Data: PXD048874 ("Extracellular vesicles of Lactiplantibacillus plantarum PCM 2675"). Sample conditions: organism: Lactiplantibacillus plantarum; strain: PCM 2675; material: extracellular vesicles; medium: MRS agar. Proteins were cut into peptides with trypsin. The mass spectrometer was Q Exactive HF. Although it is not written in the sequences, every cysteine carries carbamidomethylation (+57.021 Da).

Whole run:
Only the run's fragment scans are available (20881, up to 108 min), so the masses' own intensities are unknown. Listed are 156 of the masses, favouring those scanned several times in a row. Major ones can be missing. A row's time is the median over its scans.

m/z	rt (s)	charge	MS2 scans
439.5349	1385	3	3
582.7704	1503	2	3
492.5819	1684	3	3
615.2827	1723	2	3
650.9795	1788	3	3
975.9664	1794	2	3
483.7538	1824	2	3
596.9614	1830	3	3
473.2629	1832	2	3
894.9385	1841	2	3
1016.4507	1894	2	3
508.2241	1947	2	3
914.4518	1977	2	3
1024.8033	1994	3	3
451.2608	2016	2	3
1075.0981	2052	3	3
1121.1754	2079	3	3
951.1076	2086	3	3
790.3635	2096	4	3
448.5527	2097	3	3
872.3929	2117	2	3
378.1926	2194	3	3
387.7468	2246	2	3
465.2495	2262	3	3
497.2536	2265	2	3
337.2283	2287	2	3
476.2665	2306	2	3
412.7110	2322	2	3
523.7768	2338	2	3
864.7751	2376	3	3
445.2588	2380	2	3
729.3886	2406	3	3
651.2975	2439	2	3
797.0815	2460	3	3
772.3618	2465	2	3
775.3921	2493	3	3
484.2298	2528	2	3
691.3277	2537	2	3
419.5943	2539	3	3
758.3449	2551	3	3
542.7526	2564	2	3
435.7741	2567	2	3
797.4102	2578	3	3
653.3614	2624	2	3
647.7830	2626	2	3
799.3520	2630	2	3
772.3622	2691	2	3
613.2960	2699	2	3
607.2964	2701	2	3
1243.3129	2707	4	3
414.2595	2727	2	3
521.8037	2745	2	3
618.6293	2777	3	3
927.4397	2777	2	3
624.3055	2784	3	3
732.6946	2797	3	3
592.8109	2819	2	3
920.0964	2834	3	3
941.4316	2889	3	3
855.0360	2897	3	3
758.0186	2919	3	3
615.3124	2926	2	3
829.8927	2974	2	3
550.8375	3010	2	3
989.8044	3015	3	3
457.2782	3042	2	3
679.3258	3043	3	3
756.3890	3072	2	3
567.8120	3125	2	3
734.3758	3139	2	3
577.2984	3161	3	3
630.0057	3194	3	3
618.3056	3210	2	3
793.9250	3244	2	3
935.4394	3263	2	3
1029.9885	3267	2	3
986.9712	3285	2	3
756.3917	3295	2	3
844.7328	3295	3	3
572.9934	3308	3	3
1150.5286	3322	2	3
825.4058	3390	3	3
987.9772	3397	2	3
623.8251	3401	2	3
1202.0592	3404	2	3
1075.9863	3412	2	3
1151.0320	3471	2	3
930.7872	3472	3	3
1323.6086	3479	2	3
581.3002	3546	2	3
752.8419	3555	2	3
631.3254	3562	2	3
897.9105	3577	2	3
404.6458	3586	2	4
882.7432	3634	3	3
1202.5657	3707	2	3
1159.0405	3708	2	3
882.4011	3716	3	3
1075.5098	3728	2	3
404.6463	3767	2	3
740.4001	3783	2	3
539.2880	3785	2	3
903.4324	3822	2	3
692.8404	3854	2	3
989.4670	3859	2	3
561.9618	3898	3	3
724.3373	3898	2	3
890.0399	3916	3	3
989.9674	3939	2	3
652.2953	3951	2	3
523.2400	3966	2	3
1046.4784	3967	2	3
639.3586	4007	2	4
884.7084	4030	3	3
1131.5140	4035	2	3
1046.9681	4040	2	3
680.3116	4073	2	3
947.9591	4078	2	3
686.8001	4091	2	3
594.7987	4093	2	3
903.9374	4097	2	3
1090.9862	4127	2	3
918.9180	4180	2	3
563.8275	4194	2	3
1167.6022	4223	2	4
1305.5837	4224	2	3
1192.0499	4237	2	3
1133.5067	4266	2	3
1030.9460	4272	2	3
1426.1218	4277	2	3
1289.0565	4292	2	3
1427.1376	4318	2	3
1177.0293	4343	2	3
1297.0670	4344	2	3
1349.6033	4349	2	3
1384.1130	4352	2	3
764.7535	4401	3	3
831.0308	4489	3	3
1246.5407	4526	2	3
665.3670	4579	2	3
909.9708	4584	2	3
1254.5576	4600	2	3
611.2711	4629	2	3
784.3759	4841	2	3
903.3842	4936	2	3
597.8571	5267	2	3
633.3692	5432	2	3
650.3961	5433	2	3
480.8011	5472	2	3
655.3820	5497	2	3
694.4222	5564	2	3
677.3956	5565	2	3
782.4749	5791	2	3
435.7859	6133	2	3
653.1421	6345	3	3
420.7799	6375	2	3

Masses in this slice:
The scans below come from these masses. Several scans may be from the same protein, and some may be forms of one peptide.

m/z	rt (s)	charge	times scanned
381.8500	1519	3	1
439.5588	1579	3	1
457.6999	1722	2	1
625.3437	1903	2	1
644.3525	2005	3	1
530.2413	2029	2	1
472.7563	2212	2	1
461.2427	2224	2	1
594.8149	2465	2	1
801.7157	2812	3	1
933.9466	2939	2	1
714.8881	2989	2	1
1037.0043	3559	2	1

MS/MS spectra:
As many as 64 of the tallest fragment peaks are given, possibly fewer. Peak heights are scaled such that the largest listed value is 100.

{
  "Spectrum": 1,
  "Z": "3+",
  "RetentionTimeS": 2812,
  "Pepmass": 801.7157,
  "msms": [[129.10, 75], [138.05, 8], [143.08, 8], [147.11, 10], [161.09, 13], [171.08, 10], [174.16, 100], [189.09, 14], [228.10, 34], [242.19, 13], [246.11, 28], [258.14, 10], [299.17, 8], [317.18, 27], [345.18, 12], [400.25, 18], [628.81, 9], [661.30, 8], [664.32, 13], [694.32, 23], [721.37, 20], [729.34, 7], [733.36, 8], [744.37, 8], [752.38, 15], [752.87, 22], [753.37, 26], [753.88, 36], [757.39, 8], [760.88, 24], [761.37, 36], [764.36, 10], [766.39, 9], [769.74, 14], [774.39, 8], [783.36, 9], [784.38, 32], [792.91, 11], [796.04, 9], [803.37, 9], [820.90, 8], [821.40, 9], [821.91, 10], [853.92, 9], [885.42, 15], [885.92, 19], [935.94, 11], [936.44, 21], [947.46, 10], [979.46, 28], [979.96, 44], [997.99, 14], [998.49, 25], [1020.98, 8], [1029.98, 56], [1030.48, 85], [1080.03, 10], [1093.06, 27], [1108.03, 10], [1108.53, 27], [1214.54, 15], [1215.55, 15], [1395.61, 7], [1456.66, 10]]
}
Peptide call: STGVTSTELAEIGEHQSEM(ox)PGVK (confidence 99%)
Source protein: Peptidoglycan glycosyltransferase (LPJSA22_01495, A0A1E3KSC2, Lactiplantibacillus plantarum)
Fragment matches: y1-H2O at 129.10 | y1 at 147.11 | a2 at 161.09 | b2-H2O at 171.08 | b2 at 189.09 | b3-H2O at 228.10 | b3 at 246.11 | int TGV at 258.14 | a4 at 317.18 | b4 at 345.18 | y4 at 400.25 | y12²⁺ at 664.32 | y14²⁺ at 764.36 | p-NH3³⁺ at 796.04 | b16²⁺ at 820.90 | b16²⁺+i at 821.40 | y16²⁺ at 885.42 | y16²⁺+i at 885.92 | y17²⁺ at 935.94 | y17²⁺+i at 936.44 | b10 at 947.46 | y18²⁺ at 979.46 | y18²⁺+i at 979.96 | y19-CH4SO²⁺ at 997.99 | y19-CH4SO²⁺+i at 998.49 | y19-H2O²⁺ at 1020.98 | y19²⁺ at 1029.98 | y19²⁺+i at 1030.48 | y21²⁺ at 1108.03 | y11 at 1214.54 | y11+i at 1215.55 | y13 at 1456.66

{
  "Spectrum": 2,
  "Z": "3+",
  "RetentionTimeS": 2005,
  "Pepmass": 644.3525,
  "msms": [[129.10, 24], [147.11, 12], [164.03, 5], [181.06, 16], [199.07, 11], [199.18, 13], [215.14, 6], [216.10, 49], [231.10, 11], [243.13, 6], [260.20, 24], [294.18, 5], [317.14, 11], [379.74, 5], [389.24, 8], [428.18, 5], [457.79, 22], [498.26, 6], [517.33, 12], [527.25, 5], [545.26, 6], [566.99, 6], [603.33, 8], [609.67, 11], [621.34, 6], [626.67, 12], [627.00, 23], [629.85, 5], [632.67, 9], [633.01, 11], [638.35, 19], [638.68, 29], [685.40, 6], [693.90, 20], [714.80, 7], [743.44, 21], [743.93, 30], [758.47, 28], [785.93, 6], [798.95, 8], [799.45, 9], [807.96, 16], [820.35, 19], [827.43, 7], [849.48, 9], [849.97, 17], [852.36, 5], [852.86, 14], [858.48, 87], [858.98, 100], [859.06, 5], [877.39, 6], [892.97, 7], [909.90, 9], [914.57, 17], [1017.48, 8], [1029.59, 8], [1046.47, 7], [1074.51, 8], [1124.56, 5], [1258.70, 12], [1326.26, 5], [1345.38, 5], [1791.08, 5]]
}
Peptide call: SQTEVKTQDGVIQKEIK (confidence 99%)
Source protein: Peptidoglycan glycosyltransferase (LPJSA22_01495, A0A1E3KSC2, Lactiplantibacillus plantarum)
Fragment matches: y1-H2O at 129.10 | y1 at 147.11 | b2-NH3 at 199.07 | int EI-CO at 215.14 | b2 at 216.10 | int TE at 231.10 | int EI at 243.13 | y2 at 260.20 | b3 at 317.14 | y6²⁺ at 379.74 | y3 at 389.24 | b4-H2O at 428.18 | y8²⁺ at 457.79 | y4 at 517.33 | b5-H2O at 527.25 | b5 at 545.26 | y11-NH3²⁺ at 621.34 | y11²⁺ at 629.85 | p-H2O³⁺ at 638.35 | p-NH3³⁺ at 638.68 | y12²⁺ at 693.90 | y13²⁺ at 743.44 | y13²⁺+i at 743.93 | y6 at 758.47 | y14-H2O²⁺ at 798.95 | y14-H2O²⁺+i at 799.45 | y14²⁺ at 807.96 | b15-H2O²⁺ at 827.43 | y15-H2O²⁺ at 849.48 | y15-NH3²⁺ at 849.97 | y15²⁺ at 858.48 | y15²⁺+i at 858.98 | b16²⁺ at 892.97 | y8 at 914.57 | b9 at 1017.48 | y9 at 1029.59 | b10 at 1074.51 | y11 at 1258.70

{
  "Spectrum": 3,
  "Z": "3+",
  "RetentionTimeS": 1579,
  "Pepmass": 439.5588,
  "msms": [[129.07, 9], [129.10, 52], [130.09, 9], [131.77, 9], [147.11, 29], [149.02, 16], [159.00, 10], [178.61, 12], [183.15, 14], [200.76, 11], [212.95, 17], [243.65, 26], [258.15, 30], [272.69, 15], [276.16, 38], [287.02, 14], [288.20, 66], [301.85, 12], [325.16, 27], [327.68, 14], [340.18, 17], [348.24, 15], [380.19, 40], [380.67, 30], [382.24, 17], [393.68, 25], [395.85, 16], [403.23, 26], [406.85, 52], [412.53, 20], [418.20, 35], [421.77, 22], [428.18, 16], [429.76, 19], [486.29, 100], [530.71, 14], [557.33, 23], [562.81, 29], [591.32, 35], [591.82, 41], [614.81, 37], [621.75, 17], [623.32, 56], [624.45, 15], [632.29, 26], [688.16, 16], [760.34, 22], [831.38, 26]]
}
Peptide call: AGARM(ox)EQAPIEK (confidence 99%)
Source protein: Elongation factor P (efp, Q88WN1, Lactiplantibacillus plantarum)
Fragment matches: b2 at 129.07 | y1-H2O at 129.10 | y1-NH3 at 130.09 | y1 at 147.11 | b4²⁺ at 178.61 | y4²⁺ at 243.65 | y2-H2O at 258.15 | y2 at 276.16 | int PIE at 340.18 | b7²⁺ at 380.67 | y4 at 486.29 | y5 at 557.33 | y11-CH4SO²⁺ at 591.32 | y11-CH4SO²⁺+i at 591.82 | y11-NH3²⁺ at 614.81 | y11²⁺ at 623.32 | b6 at 632.29 | b7 at 760.34 | b8 at 831.38

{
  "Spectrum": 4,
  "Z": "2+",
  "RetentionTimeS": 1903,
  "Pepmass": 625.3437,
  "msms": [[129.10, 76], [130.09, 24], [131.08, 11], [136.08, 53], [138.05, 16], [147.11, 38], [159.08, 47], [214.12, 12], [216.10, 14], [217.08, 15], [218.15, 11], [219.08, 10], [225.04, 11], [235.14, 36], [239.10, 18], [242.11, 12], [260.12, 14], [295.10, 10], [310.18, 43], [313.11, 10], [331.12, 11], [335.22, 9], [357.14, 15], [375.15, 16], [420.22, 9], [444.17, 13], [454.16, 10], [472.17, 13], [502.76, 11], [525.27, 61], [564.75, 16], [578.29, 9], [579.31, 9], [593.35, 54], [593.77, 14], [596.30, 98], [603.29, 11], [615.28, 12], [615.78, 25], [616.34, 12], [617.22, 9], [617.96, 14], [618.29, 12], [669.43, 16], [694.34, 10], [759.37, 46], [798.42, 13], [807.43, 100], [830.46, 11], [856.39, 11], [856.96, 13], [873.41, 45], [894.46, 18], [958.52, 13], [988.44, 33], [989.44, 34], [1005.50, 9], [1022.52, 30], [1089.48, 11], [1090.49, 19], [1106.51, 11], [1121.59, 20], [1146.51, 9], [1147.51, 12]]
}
Peptide call: KVQSIIM(ox)SEAK (confidence 99%)
Source protein: Peptidoglycan glycosyltransferase (LPJSA22_01495, A0A1E3KSC2, Lactiplantibacillus plantarum)
Fragment matches: y1-H2O at 129.10 | y1-NH3 at 130.09 | y1 at 147.11 | y2 at 218.15 | b6²⁺ at 335.22 | y9-H2O²⁺ at 502.76 | p-CH4SO²⁺ at 593.35 | p-H2O²⁺ at 616.34 | b6 at 669.43 | y6 at 694.34 | y7 at 807.43 | y8-CH4SO at 830.46 | y8 at 894.46 | y9-CH4SO at 958.52 | y9-NH3 at 1005.50 | y9 at 1022.52 | y10 at 1121.59
Apparently also in the isolation window: TGTDNYASQYK, 2+, precursor 624.28. Ions: b2 at 159.08 | b3 at 260.12 | y2 at 310.18 | b4 at 375.15 | y4 at 525.27 | y5 at 596.30 | y6 at 759.37 | y7 at 873.41 | y8 at 988.44 | y9 at 1089.48 | y10 at 1146.51

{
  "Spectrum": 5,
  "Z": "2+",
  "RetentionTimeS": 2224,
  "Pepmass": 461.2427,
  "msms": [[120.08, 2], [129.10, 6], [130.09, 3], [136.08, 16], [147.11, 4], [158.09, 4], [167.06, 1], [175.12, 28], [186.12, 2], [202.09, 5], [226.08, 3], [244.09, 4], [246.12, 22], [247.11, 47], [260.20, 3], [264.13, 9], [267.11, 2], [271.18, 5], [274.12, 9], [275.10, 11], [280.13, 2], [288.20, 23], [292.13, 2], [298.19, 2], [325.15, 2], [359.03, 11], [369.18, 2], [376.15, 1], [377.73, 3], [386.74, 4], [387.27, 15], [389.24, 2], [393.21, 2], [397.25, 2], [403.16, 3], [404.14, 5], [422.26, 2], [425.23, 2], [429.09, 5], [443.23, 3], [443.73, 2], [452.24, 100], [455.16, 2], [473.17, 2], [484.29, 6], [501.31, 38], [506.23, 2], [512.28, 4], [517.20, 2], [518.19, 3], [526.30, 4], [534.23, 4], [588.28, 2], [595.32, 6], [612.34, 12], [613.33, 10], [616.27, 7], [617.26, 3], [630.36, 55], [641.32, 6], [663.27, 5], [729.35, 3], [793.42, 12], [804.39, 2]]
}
Peptide call: QYENVLR (confidence 99%)
Source protein: Peptidoglycan glycosyltransferase (LPJSA22_01495, A0A1E3KSC2, Lactiplantibacillus plantarum)
Fragment matches: immonium Y at 136.08 | y1-NH3 at 158.09 | y1 at 175.12 | int EN-H2O at 226.08 | int EN at 244.09 | a2 at 264.13 | y2-NH3 at 271.18 | b2-H2O at 274.12 | b2-NH3 at 275.10 | y2 at 288.20 | b2 at 292.13 | y3 at 387.27 | b3-H2O at 403.16 | b3-NH3 at 404.14 | p-H2O²⁺ at 452.24 | y4-NH3 at 484.29 | y4 at 501.31 | b4-H2O at 517.20 | b4-NH3 at 518.19 | y5-H2O at 612.34 | y5-NH3 at 613.33 | b5-H2O at 616.27 | y5 at 630.36 | b6-H2O at 729.35 | y6 at 793.42

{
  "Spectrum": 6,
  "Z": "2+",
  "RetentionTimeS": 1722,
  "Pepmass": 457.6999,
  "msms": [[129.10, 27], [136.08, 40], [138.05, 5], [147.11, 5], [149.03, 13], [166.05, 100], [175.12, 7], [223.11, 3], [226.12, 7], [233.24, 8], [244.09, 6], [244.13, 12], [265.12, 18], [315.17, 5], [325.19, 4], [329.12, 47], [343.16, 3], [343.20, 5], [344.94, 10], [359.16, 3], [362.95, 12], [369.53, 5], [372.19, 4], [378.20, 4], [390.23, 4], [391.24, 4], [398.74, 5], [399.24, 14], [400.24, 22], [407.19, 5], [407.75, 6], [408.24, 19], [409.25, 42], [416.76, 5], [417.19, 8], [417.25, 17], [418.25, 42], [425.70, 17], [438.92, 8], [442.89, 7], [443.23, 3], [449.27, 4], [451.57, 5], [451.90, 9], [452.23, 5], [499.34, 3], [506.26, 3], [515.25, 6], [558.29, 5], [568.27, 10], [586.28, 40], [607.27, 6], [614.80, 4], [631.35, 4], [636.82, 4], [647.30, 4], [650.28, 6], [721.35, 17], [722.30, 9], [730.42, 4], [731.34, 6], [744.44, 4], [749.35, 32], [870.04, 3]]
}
Peptide call: KDVDGAYM(ox) (confidence 99%)
Source protein: Keratin, type II cytoskeletal 1 (KRT1, P04264, Homo sapiens) (or a close relative), a common contaminant
Fragment matches: immonium Y at 136.08 | y1 at 166.05 | b2-H2O at 226.12 | int DGA at 244.09 | b2 at 244.13 | y2-CH4SO at 265.12 | b3-H2O at 325.19 | y2 at 329.12 | int VDGA at 343.16 | b3 at 343.20 | p-CH4SO²⁺ at 425.70 | b5 at 515.25 | a6 at 558.29 | b6-H2O at 568.27 | b6 at 586.28 | y6-CH4SO at 607.27 | a7 at 721.35 | y7-CH4SO at 722.30 | b7-H2O at 731.34 | b7 at 749.35

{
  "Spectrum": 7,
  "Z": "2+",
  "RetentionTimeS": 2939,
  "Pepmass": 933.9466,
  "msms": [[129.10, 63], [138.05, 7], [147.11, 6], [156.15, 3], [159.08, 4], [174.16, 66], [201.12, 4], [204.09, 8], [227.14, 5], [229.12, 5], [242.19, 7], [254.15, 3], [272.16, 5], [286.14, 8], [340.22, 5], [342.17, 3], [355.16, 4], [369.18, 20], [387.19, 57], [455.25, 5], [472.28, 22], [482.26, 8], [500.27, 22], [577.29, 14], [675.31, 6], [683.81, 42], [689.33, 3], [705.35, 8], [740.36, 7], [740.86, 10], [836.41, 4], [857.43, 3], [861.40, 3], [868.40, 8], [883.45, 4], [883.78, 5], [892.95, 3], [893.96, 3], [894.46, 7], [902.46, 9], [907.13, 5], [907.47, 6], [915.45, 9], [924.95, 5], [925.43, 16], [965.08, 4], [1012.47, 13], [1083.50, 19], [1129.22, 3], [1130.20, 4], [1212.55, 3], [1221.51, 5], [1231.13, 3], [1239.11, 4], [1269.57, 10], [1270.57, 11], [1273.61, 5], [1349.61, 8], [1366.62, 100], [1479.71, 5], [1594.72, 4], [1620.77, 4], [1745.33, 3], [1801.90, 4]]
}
Peptide call: TGIDLPGEASGYQGSSAQK at M+1 (confidence 99%)
Source protein: Peptidoglycan glycosyltransferase (LPJSA22_01495, A0A1E3KSC2, Lactiplantibacillus plantarum)
Fragment matches: y1-H2O at 129.10 | y1 at 147.11 | b2 at 159.08 | int ID-CO at 201.12 | int ID at 229.12 | b3-H2O at 254.15 | b3 at 272.16 | int GID at 286.14 | int PGEA at 355.16 | b4-H2O at 369.18 | b4 at 387.19 | a5 at 472.28 | b5-H2O at 482.26 | b5 at 500.27 | y6 at 577.29 | y14-NH3²⁺ at 675.31 | y14²⁺ at 683.81 | y7 at 705.35 | y15²⁺ at 740.36 | y15²⁺+i at 740.86 | b9-H2O at 836.41 | y9 at 925.43 | y10 at 1012.47 | y11 at 1083.50 | y12 at 1212.55 | y13 at 1269.57 | y13+i at 1270.57 | y14 at 1366.62 | y15 at 1479.71 | y16 at 1594.72

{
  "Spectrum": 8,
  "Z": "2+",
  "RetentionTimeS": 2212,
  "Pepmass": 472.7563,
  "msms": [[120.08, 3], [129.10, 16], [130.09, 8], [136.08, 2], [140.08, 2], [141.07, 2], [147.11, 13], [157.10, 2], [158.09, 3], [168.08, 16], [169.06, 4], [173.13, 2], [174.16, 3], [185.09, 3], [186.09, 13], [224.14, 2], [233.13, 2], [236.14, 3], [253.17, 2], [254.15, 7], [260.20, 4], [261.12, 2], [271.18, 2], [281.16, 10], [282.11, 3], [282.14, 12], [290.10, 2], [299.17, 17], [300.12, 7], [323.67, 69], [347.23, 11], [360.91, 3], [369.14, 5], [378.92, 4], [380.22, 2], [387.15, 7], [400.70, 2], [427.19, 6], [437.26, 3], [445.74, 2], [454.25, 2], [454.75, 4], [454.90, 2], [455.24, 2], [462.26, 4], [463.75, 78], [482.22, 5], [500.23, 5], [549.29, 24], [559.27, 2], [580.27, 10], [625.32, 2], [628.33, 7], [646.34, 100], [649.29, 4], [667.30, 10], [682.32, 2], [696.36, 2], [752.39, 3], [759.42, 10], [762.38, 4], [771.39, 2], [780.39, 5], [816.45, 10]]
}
Peptide call: QGLPSDSIK (confidence 99%)
Source protein: Peptidoglycan glycosyltransferase (LPJSA22_01495, A0A1E3KSC2, Lactiplantibacillus plantarum)
Fragment matches: y1-H2O at 129.10 | y1-NH3 at 130.09 | y1 at 147.11 | int PS-CO at 157.10 | a2 at 158.09 | b2-H2O at 168.08 | b2-NH3 at 169.06 | int PS at 185.09 | b2 at 186.09 | y2 at 260.20 | a3 at 271.18 | b3-H2O at 281.16 | int PSD-H2O at 282.11 | b3-NH3 at 282.14 | int SDS at 290.10 | b3 at 299.17 | int PSD at 300.12 | y6²⁺ at 323.67 | y3 at 347.23 | y7²⁺ at 380.22 | int PSDS at 387.15 | y4 at 462.26 | p-H2O²⁺ at 463.75 | int PSDSI at 500.23 | y5 at 549.29 | b6-H2O at 580.27 | y6-H2O at 628.33 | y6 at 646.34 | b7-H2O at 667.30 | y7 at 759.42 | b8-H2O at 780.39 | y8 at 816.45

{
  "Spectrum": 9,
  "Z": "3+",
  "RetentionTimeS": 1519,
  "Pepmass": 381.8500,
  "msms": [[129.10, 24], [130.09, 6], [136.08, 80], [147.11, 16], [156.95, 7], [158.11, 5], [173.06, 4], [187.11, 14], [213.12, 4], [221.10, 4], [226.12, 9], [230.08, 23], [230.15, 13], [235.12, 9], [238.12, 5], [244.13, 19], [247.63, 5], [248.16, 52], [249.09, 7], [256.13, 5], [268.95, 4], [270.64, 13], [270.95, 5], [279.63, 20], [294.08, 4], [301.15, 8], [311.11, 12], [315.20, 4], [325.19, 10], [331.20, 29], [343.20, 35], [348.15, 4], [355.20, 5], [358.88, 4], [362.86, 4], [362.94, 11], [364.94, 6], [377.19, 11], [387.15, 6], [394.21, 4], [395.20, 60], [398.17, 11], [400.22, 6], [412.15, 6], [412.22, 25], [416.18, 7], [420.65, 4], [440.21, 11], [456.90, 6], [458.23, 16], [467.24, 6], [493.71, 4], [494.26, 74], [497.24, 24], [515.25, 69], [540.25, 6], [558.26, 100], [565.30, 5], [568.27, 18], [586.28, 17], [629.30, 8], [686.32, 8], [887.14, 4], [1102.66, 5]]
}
Compared with scan 6, the neutral mass is about 229.14 Da heavier. The peaks in common include that scan's b2, b3, b5 and b6. Shifted by that mass: scan 6's y1 to 395.20 (y3 here), y2 to 558.26 (y4 here).
Peptide call: KDVDGAYM(ox)TK (confidence 99%)
Source protein: Keratin, type II cytoskeletal 1 (KRT1, P04264, Homo sapiens) (or a close relative), a common contaminant
Fragment matches: y1-H2O at 129.10 | y1-NH3 at 130.09 | immonium Y at 136.08 | y1 at 147.11 | int DG at 173.06 | int M(ox)T-CO at 221.10 | b2-H2O at 226.12 | y2-H2O at 230.15 | b2 at 244.13 | y4-CH4SO²⁺ at 247.63 | y2 at 248.16 | int M(ox)T at 249.09 | y4²⁺ at 279.63 | int YM(ox) at 311.11 | a3 at 315.20 | b3-H2O at 325.19 | y3-CH4SO at 331.20 | b3 at 343.20 | y3-H2O at 377.19 | int DVDG at 387.15 | y3 at 395.20 | int YM(ox)T at 412.15 | b4-H2O at 440.21 | b4 at 458.23 | y4-CH4SO at 494.26 | b5-H2O at 497.24 | b5 at 515.25 | y4-H2O at 540.25 | y4 at 558.26 | y5-CH4SO at 565.30 | b6-H2O at 568.27 | b6 at 586.28 | y5 at 629.30 | y6 at 686.32

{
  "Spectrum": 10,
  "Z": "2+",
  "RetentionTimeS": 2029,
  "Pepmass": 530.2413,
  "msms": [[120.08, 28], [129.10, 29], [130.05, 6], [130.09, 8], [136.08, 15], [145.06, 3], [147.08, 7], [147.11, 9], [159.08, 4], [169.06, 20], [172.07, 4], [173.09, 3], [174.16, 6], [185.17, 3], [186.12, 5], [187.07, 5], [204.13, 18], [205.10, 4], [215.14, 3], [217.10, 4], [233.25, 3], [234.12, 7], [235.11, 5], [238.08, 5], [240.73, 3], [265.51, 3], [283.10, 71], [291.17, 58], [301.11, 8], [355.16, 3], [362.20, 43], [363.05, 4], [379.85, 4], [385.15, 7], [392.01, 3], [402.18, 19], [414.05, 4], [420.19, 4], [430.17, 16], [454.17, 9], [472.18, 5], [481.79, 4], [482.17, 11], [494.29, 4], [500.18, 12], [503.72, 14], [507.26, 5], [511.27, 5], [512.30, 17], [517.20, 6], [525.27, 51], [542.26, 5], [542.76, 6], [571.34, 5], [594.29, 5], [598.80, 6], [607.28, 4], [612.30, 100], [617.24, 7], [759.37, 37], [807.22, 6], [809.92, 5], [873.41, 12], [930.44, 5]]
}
Peptide call: EGNFSYASGK (confidence 99%)
Source protein: Peptidoglycan glycosyltransferase (LPJSA22_01495, A0A1E3KSC2, Lactiplantibacillus plantarum)
Fragment matches: immonium F at 120.08 | y1-H2O at 129.10 | y1-NH3 at 130.09 | immonium Y at 136.08 | int SG at 145.06 | y1 at 147.11 | a2 at 159.08 | b2-H2O at 169.06 | int GN at 172.07 | y2-H2O at 186.12 | b2 at 187.07 | y2 at 204.13 | int FS-H2O at 217.10 | int FS at 235.11 | b3-H2O at 283.10 | y3 at 291.17 | b3 at 301.11 | y4 at 362.20 | b4-H2O at 430.17 | y5-H2O at 507.26 | b5-H2O at 517.20 | y5 at 525.27 | y6-H2O at 594.29 | y6 at 612.30 | y7 at 759.37 | y8 at 873.41 | y9 at 930.44

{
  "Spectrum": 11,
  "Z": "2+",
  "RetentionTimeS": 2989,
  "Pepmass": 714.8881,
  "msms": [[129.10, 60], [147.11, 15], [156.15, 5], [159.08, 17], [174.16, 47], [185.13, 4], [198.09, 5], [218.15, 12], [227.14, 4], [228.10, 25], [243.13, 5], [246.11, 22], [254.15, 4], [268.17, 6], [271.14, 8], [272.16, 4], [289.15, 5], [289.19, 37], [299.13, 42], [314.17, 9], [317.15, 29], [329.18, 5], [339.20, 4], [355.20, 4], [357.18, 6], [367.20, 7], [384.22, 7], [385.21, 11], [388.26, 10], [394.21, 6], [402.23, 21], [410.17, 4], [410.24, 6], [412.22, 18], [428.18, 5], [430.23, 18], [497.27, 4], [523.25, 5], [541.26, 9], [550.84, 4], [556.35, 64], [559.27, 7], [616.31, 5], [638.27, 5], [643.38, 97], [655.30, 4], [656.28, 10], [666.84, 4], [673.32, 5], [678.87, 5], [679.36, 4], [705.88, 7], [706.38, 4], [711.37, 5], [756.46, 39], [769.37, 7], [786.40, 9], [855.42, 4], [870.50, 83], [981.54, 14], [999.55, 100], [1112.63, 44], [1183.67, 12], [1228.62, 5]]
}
Peptide call: TGSALENLSPAVAAK (confidence 99%)
Source protein: Peptidoglycan glycosyltransferase (LPJSA22_01495, A0A1E3KSC2, Lactiplantibacillus plantarum)
Fragment matches: y1-H2O at 129.10 | y1 at 147.11 | b2 at 159.08 | int AL at 185.13 | y2 at 218.15 | b3-H2O at 228.10 | int LE at 243.13 | b3 at 246.11 | int PAV at 268.17 | y3-NH3 at 272.16 | a4 at 289.15 | y3 at 289.19 | b4-H2O at 299.13 | int ALE at 314.17 | b4 at 317.15 | int GSAL at 329.18 | int PAVA at 339.20 | int SPAV at 355.20 | int LEN at 357.18 | y4 at 388.26 | a5 at 402.23 | int PAVAA at 410.24 | b5-H2O at 412.22 | b5 at 430.23 | b6-H2O at 541.26 | y6 at 556.35 | b6 at 559.27 | y7 at 643.38 | b7-H2O at 655.30 | b7-NH3 at 656.28 | b7 at 673.32 | p-H2O²⁺ at 705.88 | p-NH3²⁺ at 706.38 | y8 at 756.46 | b8-NH3 at 769.37 | b8 at 786.40 | b9-H2O at 855.42 | y9 at 870.50 | y10-H2O at 981.54 | y10 at 999.55 | y11 at 1112.63 | y12 at 1183.67

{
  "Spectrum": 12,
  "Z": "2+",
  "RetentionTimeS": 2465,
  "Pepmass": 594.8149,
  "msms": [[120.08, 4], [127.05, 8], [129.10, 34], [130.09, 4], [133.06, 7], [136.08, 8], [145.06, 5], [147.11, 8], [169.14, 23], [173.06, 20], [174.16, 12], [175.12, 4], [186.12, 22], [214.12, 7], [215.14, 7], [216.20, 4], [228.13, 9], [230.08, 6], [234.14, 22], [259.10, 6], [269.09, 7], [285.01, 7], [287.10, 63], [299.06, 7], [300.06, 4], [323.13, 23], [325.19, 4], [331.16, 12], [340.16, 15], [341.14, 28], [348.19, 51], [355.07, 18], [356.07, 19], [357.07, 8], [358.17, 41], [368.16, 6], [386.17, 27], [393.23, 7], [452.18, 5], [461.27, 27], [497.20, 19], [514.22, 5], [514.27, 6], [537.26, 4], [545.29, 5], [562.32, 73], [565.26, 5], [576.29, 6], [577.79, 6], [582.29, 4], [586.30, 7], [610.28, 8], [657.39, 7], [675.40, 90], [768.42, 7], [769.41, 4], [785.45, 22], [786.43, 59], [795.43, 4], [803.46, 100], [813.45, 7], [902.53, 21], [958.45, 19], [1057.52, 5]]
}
Peptide call: GDNVQLTINSK (confidence 99%)
Source protein: Peptidoglycan glycosyltransferase (LPJSA22_01495, A0A1E3KSC2, Lactiplantibacillus plantarum)
Fragment matches: y1-H2O at 129.10 | y1-NH3 at 130.09 | a2 at 145.06 | y1 at 147.11 | b2 at 173.06 | int NV-CO at 186.12 | int NV at 214.12 | int LT at 215.14 | int VQ at 228.13 | int DN at 230.08 | y2 at 234.14 | a3 at 259.10 | b3-H2O at 269.09 | b3 at 287.10 | y3-NH3 at 331.16 | y3 at 348.19 | a4 at 358.17 | b4-H2O at 368.16 | b4 at 386.17 | y7-H2O²⁺ at 393.23 | y4 at 461.27 | b5-NH3 at 497.20 | b5 at 514.22 | y5-NH3 at 545.29 | y5 at 562.32 | p-NH3²⁺ at 586.30 | b6-NH3 at 610.28 | y6-H2O at 657.39 | y6 at 675.40 | y7-H2O at 785.45 | y7-NH3 at 786.43 | y7 at 803.46 | y8 at 902.53

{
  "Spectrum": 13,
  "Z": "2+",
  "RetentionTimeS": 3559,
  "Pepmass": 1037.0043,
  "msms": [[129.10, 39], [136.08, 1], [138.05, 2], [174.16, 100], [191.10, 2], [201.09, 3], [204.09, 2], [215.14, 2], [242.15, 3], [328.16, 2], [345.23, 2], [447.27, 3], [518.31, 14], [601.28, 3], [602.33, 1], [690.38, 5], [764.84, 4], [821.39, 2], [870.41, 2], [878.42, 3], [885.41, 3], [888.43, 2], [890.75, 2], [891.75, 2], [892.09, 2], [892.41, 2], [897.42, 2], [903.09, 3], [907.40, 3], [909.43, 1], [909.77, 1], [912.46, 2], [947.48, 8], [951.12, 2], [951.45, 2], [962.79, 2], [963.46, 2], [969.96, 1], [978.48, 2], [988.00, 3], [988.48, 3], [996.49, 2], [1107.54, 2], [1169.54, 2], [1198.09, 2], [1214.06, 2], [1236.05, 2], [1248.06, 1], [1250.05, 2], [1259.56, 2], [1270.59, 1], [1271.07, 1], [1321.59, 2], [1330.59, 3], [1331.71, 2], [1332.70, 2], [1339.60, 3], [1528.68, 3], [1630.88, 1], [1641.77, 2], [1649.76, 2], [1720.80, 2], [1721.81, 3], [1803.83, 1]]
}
Peptide call: AEAESLYQSKYEELQITA (confidence 90%)
Source protein: Keratin, type II cytoskeletal 1 (KRT1, P04264, Homo sapiens) (or a close relative), a common contaminant
Fragment matches: immonium Y at 136.08 | y2 at 191.10 | b2 at 201.09 | b6 at 601.28 | b13²⁺ at 764.84 | b14²⁺ at 821.39 | b15²⁺ at 885.41 | b8 at 892.41 | b11 at 1270.59 | b13 at 1528.68 | b14 at 1641.77

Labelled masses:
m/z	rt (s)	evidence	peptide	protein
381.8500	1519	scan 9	KDVDGAYM(ox)TK	KRT1 of Homo sapiens (or a close relative), a contaminant
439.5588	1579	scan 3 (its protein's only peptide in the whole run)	AGARM(ox)EQAPIEK	efp (rests on one peptide)
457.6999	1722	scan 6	KDVDGAYM(ox)	KRT1 of Homo sapiens (or a close relative), a contaminant
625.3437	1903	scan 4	KVQSIIM(ox)SEAK	Peptidoglycan glycosyltransferase (A0A1E3KSC2)
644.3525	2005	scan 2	SQTEVKTQDGVIQKEIK	Peptidoglycan glycosyltransferase (A0A1E3KSC2)
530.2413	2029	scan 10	EGNFSYASGK	Peptidoglycan glycosyltransferase (A0A1E3KSC2)
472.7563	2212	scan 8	QGLPSDSIK	Peptidoglycan glycosyltransferase (A0A1E3KSC2)
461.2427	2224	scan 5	QYENVLR	Peptidoglycan glycosyltransferase (A0A1E3KSC2)
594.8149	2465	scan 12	GDNVQLTINSK	Peptidoglycan glycosyltransferase (A0A1E3KSC2)
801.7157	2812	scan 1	STGVTSTELAEIGEHQSEM(ox)PGVK	Peptidoglycan glycosyltransferase (A0A1E3KSC2)
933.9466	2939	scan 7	TGIDLPGEASGYQGSSAQK at M+1	Peptidoglycan glycosyltransferase (A0A1E3KSC2)
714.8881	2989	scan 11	TGSALENLSPAVAAK	Peptidoglycan glycosyltransferase (A0A1E3KSC2)
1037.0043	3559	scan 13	AEAESLYQSKYEELQITA	KRT1 of Homo sapiens (or a close relative), a contaminant

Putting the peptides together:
- Scans 1, 2, 4, 5, 7, 8, 10, 11 and 12: 9 peptides of Peptidoglycan glycosyltransferase (LPJSA22_01495, A0A1E3KSC2, Lactiplantibacillus plantarum). These scans cover residues 195-217, 244-252, 273-279, 283-299, 306-316, 320-330, 456-465, 490-508 and 601-615 of its 678 residues.
- Scans 6, 9 and 13: 3 peptides of Keratin, type II cytoskeletal 1 (KRT1, P04264, Homo sapiens), a common contaminant. These scans cover residues 289-298 and 367-384 of its 644 residues.